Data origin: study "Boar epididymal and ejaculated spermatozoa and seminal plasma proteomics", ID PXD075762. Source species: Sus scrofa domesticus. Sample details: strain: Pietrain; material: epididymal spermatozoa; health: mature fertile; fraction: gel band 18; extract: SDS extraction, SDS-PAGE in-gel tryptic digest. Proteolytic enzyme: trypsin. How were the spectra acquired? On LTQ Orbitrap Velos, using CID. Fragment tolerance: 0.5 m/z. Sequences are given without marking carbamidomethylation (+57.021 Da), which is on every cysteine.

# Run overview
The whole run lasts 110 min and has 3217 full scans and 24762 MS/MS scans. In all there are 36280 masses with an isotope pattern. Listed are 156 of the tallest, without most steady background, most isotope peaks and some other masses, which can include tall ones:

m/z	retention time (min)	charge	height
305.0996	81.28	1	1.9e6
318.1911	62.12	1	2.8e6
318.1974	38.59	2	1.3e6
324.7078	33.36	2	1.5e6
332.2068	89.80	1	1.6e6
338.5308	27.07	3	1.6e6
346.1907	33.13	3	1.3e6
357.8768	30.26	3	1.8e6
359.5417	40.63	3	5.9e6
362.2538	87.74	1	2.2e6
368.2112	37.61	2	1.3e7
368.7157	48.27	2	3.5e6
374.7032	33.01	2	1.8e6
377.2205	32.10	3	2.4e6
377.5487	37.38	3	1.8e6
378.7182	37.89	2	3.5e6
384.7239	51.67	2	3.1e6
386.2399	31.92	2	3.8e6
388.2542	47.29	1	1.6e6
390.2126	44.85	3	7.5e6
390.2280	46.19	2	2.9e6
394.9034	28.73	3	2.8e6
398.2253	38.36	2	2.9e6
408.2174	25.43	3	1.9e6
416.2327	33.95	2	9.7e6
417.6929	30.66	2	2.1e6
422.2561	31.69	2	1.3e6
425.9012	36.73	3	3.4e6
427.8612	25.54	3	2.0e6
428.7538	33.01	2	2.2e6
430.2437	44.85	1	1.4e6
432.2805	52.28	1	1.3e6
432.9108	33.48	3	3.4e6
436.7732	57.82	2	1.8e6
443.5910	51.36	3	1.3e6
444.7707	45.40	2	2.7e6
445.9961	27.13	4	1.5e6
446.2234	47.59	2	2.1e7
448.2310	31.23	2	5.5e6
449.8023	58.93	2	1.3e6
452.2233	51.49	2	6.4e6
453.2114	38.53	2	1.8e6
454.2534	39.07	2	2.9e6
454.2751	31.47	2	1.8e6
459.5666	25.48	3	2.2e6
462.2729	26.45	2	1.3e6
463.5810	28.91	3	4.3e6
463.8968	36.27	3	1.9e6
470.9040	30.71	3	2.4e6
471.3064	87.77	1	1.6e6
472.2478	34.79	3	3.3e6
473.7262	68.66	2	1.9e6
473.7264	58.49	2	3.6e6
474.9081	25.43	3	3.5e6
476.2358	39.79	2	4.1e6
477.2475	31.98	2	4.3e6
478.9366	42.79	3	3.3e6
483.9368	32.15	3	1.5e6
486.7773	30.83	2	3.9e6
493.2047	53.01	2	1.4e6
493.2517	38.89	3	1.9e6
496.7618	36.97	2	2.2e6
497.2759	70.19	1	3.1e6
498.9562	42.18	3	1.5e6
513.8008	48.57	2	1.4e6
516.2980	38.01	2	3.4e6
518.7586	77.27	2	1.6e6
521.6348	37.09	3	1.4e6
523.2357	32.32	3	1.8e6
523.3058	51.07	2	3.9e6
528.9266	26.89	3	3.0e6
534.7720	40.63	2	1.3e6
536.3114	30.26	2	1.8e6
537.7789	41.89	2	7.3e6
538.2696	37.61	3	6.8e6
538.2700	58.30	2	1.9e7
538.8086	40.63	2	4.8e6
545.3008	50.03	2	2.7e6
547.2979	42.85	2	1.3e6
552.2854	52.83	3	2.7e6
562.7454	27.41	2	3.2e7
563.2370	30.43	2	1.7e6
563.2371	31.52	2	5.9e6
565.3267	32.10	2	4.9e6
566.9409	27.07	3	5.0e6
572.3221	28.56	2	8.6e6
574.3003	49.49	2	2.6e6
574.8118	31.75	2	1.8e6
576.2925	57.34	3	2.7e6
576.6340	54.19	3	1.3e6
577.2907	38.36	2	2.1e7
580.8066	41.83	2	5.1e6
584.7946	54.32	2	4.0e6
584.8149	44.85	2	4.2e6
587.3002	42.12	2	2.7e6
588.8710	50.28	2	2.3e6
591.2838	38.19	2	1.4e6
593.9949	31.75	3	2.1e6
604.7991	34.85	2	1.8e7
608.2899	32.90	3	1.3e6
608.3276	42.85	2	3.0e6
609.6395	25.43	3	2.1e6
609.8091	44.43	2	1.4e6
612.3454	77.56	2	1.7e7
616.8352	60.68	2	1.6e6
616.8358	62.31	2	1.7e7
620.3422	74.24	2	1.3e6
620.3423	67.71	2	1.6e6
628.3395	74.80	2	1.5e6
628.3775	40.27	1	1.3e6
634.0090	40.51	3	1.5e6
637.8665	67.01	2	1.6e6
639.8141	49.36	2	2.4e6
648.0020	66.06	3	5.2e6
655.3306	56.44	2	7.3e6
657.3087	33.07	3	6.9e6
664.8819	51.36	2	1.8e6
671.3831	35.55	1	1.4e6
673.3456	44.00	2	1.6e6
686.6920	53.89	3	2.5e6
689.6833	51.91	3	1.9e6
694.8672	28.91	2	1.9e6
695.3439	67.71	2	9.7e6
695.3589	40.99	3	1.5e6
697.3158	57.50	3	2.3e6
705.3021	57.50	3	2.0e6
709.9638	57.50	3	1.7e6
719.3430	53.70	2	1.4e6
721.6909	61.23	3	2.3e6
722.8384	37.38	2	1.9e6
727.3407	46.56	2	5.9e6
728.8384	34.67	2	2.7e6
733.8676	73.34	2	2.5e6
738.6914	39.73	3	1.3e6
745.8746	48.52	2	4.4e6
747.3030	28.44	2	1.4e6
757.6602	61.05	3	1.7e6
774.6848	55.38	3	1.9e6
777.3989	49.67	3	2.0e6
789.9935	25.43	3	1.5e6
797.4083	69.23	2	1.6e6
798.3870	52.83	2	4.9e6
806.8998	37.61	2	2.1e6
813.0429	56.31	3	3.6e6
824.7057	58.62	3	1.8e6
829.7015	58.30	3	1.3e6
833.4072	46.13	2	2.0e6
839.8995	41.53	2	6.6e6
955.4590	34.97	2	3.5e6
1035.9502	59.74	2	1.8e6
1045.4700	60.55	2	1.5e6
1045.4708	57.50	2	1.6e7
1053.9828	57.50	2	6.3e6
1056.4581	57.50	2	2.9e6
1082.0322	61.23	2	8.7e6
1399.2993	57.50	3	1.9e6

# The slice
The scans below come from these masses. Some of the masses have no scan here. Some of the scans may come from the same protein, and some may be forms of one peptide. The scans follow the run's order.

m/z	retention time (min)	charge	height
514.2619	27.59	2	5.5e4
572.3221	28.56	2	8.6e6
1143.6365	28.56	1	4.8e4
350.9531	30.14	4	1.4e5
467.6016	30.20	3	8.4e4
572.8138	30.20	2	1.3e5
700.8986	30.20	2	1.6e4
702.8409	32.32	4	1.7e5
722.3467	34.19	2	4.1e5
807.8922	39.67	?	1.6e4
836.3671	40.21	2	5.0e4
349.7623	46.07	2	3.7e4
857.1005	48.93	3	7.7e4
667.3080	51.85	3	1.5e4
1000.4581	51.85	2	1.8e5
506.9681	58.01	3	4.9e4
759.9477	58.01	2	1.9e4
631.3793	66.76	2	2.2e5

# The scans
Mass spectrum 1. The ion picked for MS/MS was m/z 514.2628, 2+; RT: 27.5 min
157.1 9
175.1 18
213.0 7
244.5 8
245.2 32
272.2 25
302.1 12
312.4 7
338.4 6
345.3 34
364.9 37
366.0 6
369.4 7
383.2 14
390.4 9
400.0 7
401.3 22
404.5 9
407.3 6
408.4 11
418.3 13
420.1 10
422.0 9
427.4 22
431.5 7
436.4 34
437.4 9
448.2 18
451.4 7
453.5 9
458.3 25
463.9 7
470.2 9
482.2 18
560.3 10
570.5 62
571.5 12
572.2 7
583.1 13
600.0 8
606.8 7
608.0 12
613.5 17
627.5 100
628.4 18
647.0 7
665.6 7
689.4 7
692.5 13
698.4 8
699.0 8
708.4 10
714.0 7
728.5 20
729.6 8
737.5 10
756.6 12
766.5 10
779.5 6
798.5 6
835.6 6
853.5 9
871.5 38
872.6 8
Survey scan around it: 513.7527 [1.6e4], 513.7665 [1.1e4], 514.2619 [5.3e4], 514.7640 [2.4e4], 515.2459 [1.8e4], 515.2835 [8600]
Peptide call: GVDEGPQGLR (99%)
Fragment ions: y1 175.1, y3 345.3, y5 570.5, y6 627.5, y7 756.6, y8 871.5, y8^2 436.4, b3 272.2, b4 401.3, b5 458.3, b9 853.5, b4-18 383.2, y5 M+1 571.5, y6 M+1 628.4, y8 M+1 872.6

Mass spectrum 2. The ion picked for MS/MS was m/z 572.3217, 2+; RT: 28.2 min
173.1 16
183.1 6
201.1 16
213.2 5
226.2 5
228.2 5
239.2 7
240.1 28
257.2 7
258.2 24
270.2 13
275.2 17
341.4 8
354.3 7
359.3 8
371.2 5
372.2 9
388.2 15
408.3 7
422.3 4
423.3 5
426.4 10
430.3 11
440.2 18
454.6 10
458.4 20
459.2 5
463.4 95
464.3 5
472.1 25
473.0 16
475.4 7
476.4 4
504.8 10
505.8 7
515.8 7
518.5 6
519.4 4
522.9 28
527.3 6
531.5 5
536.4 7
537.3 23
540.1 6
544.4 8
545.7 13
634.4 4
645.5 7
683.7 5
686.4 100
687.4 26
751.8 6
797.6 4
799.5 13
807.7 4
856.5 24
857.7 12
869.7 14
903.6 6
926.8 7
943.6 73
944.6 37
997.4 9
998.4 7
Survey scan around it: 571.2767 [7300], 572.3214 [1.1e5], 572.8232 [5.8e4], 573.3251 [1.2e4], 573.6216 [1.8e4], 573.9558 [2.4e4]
Peptide call: VTSGLNPSIQK (98%)
Fragment ions: y2 275.2, y3 388.2, y4 475.4, y6 686.4, y7 799.5, y8 856.5, y9 943.6, y10^2 522.9, b2 201.1, b5 458.4, b9 869.7, b10 997.4, y2-18 257.2, y2-17 258.2, y3-17 371.2, y9-18^2 463.4, b2-18 183.1, b3-18 270.2, b5-18 440.2, a2 173.1, a5 430.3, a6 544.4, b5 M+1 459.2, y6 M+1 687.4, y8 M+1 857.7, y9 M+1 944.6, b10 M+1 998.4

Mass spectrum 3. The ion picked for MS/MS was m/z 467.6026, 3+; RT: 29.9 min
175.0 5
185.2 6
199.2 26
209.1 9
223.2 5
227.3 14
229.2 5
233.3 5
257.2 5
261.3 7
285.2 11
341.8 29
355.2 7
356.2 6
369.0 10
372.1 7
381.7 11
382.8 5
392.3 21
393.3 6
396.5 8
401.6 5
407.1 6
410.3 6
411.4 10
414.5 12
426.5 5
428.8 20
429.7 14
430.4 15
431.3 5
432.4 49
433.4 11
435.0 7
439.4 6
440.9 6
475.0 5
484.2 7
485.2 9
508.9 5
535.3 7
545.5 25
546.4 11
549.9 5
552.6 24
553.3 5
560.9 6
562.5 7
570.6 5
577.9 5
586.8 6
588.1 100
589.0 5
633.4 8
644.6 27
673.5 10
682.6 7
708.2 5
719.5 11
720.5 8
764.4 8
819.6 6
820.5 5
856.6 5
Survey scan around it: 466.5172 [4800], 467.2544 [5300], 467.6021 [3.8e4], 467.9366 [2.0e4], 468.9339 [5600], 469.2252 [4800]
Peptide call: ILAHFHHIGSIR (99%)
Fragment ions: y4 432.4, y5 545.5, y6 682.6, y6^2 341.8, y7 819.6, y7^2 410.3, y9^2 552.6, y9^3 369.0, y10^2 588.1, y10^3 392.3, y11^2 644.6, b2 227.3, b6 719.5, b7 856.6, b7^2 428.8, a2 199.2, y4 M+1 433.4, y5 M+1 546.4

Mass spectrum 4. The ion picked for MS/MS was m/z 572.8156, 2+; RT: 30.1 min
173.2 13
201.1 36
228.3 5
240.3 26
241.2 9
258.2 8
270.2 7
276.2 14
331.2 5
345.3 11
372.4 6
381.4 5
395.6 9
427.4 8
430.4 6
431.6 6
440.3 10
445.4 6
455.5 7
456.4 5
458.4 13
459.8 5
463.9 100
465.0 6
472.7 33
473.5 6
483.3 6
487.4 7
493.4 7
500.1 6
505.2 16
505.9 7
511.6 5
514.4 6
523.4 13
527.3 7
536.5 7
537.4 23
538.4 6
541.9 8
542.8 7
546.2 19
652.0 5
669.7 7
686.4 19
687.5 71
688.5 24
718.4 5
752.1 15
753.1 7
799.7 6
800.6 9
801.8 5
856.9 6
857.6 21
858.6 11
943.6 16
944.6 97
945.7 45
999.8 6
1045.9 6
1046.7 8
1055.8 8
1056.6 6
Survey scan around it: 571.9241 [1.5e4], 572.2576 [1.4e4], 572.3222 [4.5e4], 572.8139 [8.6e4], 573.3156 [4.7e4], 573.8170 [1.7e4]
Peptide call: VTSGLNPSIQ[Deamidated]K (75%); or VTSGLN[Deamidated]PSIQK (20%)
Fragment ions under the best match: y2 276.2, y6 687.5, y7 800.6, y8 857.6, y9 944.6, y9^2 472.7, y10^2 523.4, b2 201.1, b4 345.3, b5 458.4, y2-18 258.2, y3-17 372.4, y9-18^2 463.9, b3-18 270.2, b5-18 440.3, a2 173.2, a5 430.4, y6 M+1 688.5, y7 M+1 801.8, y8 M+1 858.6, y9 M+1 945.7

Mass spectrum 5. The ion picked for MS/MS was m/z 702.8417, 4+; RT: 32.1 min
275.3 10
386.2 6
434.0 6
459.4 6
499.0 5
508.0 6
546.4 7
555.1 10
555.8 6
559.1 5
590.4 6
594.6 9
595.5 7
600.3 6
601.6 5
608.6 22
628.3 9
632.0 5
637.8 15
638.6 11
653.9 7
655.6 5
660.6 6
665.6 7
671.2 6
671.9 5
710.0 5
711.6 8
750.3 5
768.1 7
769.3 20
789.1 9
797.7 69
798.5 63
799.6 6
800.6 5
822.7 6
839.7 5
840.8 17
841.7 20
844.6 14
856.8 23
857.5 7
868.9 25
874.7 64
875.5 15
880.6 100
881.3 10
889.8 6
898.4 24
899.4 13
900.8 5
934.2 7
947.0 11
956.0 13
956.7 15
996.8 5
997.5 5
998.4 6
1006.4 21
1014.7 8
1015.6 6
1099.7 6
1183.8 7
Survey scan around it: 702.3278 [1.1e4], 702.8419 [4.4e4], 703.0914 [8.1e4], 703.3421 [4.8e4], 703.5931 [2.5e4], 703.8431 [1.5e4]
Peptide call: unknown

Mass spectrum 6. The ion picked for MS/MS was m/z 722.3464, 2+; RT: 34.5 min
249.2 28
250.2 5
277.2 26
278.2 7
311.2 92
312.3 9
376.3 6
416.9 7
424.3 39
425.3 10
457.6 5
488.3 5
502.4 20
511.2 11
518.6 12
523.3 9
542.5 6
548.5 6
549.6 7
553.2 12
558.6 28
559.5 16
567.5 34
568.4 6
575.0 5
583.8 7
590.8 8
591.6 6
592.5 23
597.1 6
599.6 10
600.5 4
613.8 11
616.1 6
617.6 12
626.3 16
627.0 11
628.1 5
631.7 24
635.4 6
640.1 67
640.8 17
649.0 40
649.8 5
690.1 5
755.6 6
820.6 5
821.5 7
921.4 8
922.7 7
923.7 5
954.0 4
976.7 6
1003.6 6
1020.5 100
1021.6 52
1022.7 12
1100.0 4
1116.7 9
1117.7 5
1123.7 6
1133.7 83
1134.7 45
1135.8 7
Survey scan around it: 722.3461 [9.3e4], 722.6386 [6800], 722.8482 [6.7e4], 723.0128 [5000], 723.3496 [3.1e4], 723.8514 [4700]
Peptide call: ASNYRNNTVLYE (99%)
Fragment ions: y2 311.2, y3 424.3, y4 523.3, b5 592.5, b8 921.4, b9 1020.5, b10 1133.7, b10^2 567.5, b11^2 649.0, b9-17 1003.6, y3 M+1 425.3, b9 M+1 1021.6, b10 M+1 1134.7

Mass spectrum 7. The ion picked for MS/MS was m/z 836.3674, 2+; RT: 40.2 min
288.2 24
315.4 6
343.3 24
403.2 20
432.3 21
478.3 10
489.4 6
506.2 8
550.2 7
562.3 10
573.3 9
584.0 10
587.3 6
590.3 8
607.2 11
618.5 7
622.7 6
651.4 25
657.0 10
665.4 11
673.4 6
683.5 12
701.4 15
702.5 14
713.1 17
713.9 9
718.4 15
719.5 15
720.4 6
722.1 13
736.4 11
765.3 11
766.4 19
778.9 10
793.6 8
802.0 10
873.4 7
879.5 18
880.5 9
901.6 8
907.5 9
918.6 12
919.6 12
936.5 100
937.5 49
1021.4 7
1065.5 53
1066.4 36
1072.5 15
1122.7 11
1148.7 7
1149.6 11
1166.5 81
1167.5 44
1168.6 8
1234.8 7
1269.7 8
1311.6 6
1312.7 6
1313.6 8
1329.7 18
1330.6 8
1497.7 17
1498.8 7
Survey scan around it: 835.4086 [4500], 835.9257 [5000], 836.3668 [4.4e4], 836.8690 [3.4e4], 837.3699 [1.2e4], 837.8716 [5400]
Peptide call: DNLYTEGNNTM[Oxidation]DLR (99%)
Fragment ions: y2 288.2, y3 403.2, y4 550.2, y5 651.4, y6 765.3, y7 879.5, y8 936.5, y9 1065.5, y10 1166.5, y10^2 584.0, y11 1329.7, y11^2 665.4, y12^2 722.1, y13^2 778.9, b3 343.3, b4 506.2, b5 607.2, b6 736.4, b8 907.5, b9 1021.4, b11 1269.7, b13 1497.7, y10-18 1148.7, y10-17 1149.6, y11-18 1311.6, b4-17 489.4, b5-17 590.3, b6-18 718.4, a3 315.4, a4 478.3, y7 M+1 880.5, y8 M+1 937.5, y9 M+1 1066.4, y10 M+1 1167.5, y11 M+1 1330.6, b13 M+1 1498.8

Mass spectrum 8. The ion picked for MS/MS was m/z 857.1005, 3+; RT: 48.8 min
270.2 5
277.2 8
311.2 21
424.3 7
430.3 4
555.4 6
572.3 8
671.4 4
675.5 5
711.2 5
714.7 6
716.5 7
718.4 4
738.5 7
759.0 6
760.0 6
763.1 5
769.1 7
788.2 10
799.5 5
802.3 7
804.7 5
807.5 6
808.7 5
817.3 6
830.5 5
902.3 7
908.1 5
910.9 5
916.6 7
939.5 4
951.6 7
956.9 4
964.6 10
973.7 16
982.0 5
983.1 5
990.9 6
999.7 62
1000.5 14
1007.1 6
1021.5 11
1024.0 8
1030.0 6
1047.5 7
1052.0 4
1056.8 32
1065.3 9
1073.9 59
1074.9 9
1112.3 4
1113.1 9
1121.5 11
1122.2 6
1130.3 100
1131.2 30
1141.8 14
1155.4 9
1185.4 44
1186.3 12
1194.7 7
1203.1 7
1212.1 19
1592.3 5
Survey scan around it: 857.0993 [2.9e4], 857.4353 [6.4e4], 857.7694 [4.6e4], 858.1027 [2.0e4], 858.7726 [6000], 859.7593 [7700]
Peptide call: VTSGLNPSIQKASNYRN[Deamidated]NTVLYE (35%); or VTSGLNPSIQKASNYRNN[Deamidated]TVLYE (20%); or VTSGLNPSIQKASN[Deamidated]YRNNTVLYE (20%); or VTSGLNPSIQ[Deamidated]KASNYRNNTVLYE (15%)
Fragment ions under the best match: y2 311.2, y3 424.3, y17^2 999.7, y18^2 1056.8, y19^2 1113.1, y20^2 1141.8, y21^2 1185.4, b6 572.3, b17^2 916.6, b18^2 973.7, b19^2 1024.0, b20^2 1073.9, b21^2 1130.3, b22^2 1212.1, y9-17 1155.4, y18-18^2 1047.5, b3-18 270.2, b18-18^2 964.6, a5 430.3, b21-17^2 or b21-18^2 1121.5

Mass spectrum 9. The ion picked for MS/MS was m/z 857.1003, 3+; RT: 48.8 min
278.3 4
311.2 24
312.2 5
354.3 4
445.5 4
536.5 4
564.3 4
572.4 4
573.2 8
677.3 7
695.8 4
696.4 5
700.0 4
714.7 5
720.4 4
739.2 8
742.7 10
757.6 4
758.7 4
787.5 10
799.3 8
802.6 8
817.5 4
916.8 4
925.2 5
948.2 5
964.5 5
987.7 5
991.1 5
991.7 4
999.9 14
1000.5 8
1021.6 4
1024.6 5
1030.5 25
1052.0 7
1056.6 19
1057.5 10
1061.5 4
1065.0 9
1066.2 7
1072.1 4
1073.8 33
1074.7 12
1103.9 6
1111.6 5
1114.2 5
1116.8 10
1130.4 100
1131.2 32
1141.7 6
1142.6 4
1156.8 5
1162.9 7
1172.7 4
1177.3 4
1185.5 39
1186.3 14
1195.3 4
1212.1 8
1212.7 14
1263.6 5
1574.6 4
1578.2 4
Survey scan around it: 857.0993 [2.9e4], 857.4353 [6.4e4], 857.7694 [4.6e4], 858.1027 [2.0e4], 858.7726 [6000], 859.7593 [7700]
Peptide call: VTSGLNPSIQKASNYRN[Deamidated]NTVLYE (30%); or VTSGLNPSIQKASN[Deamidated]YRNNTVLYE (20%); or VTSGLNPSIQ[Deamidated]KASNYRNNTVLYE (15%); or VTSGLNPSIQKASNYRNN[Deamidated]TVLYE (10%)
Fragment ions under the best match: y2 311.2, y9 1172.7, y17^2 999.9, y18^2 1056.6, y19^3 742.7, y20^2 1141.7, y21^2 1185.5, b6 572.4, b16^3 573.2, b20^2 1073.8, b21^2 1130.4, y6-18 720.4

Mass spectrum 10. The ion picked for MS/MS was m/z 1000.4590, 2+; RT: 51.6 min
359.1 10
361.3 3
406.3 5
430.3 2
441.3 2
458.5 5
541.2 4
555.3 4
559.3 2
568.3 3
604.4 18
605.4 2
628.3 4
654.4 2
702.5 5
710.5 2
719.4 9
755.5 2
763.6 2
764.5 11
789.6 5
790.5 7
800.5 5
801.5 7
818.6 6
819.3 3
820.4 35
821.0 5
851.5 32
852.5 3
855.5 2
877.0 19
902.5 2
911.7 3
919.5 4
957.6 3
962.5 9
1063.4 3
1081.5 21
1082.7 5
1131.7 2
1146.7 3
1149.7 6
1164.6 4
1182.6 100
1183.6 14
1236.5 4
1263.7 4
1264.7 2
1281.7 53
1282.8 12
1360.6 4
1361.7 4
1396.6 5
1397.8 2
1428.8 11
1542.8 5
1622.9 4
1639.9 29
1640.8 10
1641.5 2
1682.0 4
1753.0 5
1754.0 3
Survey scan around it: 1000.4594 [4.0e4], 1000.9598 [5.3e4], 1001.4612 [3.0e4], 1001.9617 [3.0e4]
Peptide call: SCLPNFVTTESCPTSATK (99%)
Fragment ions: y4 406.3, y6 604.4, y7 764.5, y8 851.5, y10 1081.5, y11 1182.6, y12 1281.7, y13 1428.8, y14 1542.8, y15 1639.9, y15^2 820.4, y16^2 877.0, b3 361.3, b6 719.4, b7 818.6, b8 919.5, b10 1149.7, b12 1396.6, y9-18 962.5, y11-18 1164.6, y12-18 1263.7, y15-17 1622.9, b5-17 555.3, b6-17 702.5, b7-18 800.5, b7-17 801.5, b8-17 902.5, b10-18 1131.7, a4 430.3, a7 790.5, y6 M+1 605.4, y8 M+1 852.5, y10 M+1 1082.7, y11 M+1 1183.6, y12 M+1 1282.8, y15 M+1 1640.8

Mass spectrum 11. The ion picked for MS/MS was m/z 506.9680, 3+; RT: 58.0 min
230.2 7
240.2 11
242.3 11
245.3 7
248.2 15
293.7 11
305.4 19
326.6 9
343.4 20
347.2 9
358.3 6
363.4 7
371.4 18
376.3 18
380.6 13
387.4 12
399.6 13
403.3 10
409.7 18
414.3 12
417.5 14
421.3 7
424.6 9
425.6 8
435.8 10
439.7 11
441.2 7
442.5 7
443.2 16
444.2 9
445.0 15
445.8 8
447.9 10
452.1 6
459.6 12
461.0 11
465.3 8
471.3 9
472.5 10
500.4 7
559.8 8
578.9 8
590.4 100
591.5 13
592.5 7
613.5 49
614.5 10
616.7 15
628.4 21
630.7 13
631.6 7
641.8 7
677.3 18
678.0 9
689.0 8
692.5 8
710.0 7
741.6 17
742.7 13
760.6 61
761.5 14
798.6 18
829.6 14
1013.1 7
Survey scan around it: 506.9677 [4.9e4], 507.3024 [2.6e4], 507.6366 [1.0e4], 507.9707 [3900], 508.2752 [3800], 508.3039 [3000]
Peptide call: EKLFLQGITLAGTK (99%)
Fragment ions: y2 248.2, y3 305.4, y4 376.3, y5^2 245.3, y6 590.4, y8 760.6, y9^2 445.0, b3 371.4, b8^2 465.3, y4-18 358.3, b2-18 240.2, b4-18 500.4, b5-18 613.5, b6-18 741.6, b7-18 798.6, a3 or y7-18^2 343.4, y6 M+1 591.5, b5-18 M+1 614.5, y8 M+1 761.5

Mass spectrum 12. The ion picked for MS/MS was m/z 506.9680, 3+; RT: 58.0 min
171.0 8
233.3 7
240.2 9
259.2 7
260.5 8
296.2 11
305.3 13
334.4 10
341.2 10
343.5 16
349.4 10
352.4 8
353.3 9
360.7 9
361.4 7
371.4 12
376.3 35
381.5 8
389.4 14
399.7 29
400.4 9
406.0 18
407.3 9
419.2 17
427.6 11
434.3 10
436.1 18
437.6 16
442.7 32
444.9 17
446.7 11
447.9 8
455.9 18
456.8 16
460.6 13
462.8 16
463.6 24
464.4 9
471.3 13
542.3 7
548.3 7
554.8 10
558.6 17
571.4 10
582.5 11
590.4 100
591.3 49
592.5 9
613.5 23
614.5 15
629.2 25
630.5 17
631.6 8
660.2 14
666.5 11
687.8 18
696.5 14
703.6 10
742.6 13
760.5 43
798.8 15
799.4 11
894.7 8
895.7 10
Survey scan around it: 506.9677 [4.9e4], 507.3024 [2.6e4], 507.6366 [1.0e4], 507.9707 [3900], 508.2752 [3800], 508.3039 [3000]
Same precursor as scan 11 and at about the same time. Recurring here: scan 11's b3, y3, y4, y6, y8 and y9^2.
Peptide call: EKLFLQGITLAGTK (99%)
Fragment ions: y3 305.3, y4 376.3, y6 590.4, y7 703.6, y7^2 352.4, y8 760.5, y9^2 444.9, b3 371.4, y5-18 471.3, b2-18 240.2, b3-18 353.3, b5-18 613.5, y6 M+1 591.3

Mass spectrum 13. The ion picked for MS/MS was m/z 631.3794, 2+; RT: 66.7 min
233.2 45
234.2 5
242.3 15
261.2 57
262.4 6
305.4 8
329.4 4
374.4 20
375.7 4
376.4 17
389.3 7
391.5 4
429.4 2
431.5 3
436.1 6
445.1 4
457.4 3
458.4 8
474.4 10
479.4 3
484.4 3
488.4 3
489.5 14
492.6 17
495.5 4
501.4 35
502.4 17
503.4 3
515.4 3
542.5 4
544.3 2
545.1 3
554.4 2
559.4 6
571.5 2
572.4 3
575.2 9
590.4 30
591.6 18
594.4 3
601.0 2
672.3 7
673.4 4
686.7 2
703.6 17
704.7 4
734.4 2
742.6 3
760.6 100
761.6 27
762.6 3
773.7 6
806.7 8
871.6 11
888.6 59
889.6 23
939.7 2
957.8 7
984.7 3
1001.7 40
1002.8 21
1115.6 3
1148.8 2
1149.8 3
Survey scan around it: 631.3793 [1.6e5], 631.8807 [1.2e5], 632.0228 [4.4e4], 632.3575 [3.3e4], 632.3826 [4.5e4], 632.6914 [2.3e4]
Compared with scan 11, this peptide measures about 257.14 Da lighter. Shared peaks include scan 11's y3, y4, y6 and y8.
Peptide call: LFLQGITLAGTK (99%)
Fragment ions: y3 305.4, y4 376.4, y5 489.5, y6 590.4, y7 703.6, y8 760.6, y9 888.6, y10 1001.7, y10^2 501.4, y11 1148.8, y11^2 575.2, b2 261.2, b3 374.4, b4 502.4, b5 559.4, b7 773.7, b9 957.8, b11 1115.6, y6-18 572.4, y8-18 742.6, y9-17 871.6, y10-17 984.7, y10-18^2 492.6, b4-18 484.4, b5-17 542.5, b9-18 939.7, a2 233.2, a4 474.4, b4 M+1 503.4, y7 M+1 704.7, y8 M+1 761.6, y9 M+1 889.6, y10 M+1 1002.8

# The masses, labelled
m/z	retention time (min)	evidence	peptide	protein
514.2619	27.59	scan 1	GVDEGPQGLR	Glycerol-3-phosphate dehydrogenase [NAD(+)] (A0A8D0YWL6)
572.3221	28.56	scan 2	VTSGLNPSIQK	Serine/threonine-protein phosphatase (A0A481CXK8)
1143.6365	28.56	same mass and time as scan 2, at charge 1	VTSGLNPSIQK	Serine/threonine-protein phosphatase (A0A481CXK8)
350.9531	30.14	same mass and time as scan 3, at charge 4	ILAHFHHIGSIR	LYPD4
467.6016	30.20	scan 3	ILAHFHHIGSIR	LYPD4
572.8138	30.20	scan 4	VTSGLNPSIQ[Deamidated]K (site uncertain)	Serine/threonine-protein phosphatase (A0A481CXK8)
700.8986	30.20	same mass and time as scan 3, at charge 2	ILAHFHHIGSIR	LYPD4
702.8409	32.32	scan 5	unassigned	-
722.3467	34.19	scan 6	ASNYRNNTVLYE	Serine/threonine-protein phosphatase (A0A481CXK8)
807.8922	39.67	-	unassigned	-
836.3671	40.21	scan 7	DNLYTEGNNTM[Oxidation]DLR	Profilin (A0A4X1TIP0)
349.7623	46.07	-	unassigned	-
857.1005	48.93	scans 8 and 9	VTSGLNPSIQKASNYRN[Deamidated]NTVLYE (site uncertain)	Serine/threonine-protein phosphatase (A0A481CXK8)
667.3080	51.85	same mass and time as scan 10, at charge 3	SCLPNFVTTESCPTSATK	LYPD4
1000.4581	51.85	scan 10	SCLPNFVTTESCPTSATK	LYPD4
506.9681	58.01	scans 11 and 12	EKLFLQGITLAGTK	Profilin (A0A4X1TIP0)
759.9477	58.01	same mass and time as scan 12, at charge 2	EKLFLQGITLAGTK	Profilin (A0A4X1TIP0)
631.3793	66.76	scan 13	LFLQGITLAGTK	Profilin (A0A4X1TIP0)

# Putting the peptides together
- Scans 2, 4, 6 and 8: 3 peptides of Serine/threonine-protein phosphatase (A0A481CXK8). These scans cover residues 315-337 of its 337 residues. Scan 9 may belong here too.
- Scans 3 and 10: 2 peptides of LY6/PLAUR domain containing 4 (LYPD4, D3K5J4). These scans cover residues 152-169 and 198-209 of its 246 residues.
- Scans 7, 11, 12 and 13: 3 peptides of Profilin (LOC102159063, A0A4X1TIP0). These scans cover residues 65-78 and 84-97 of its 153 residues.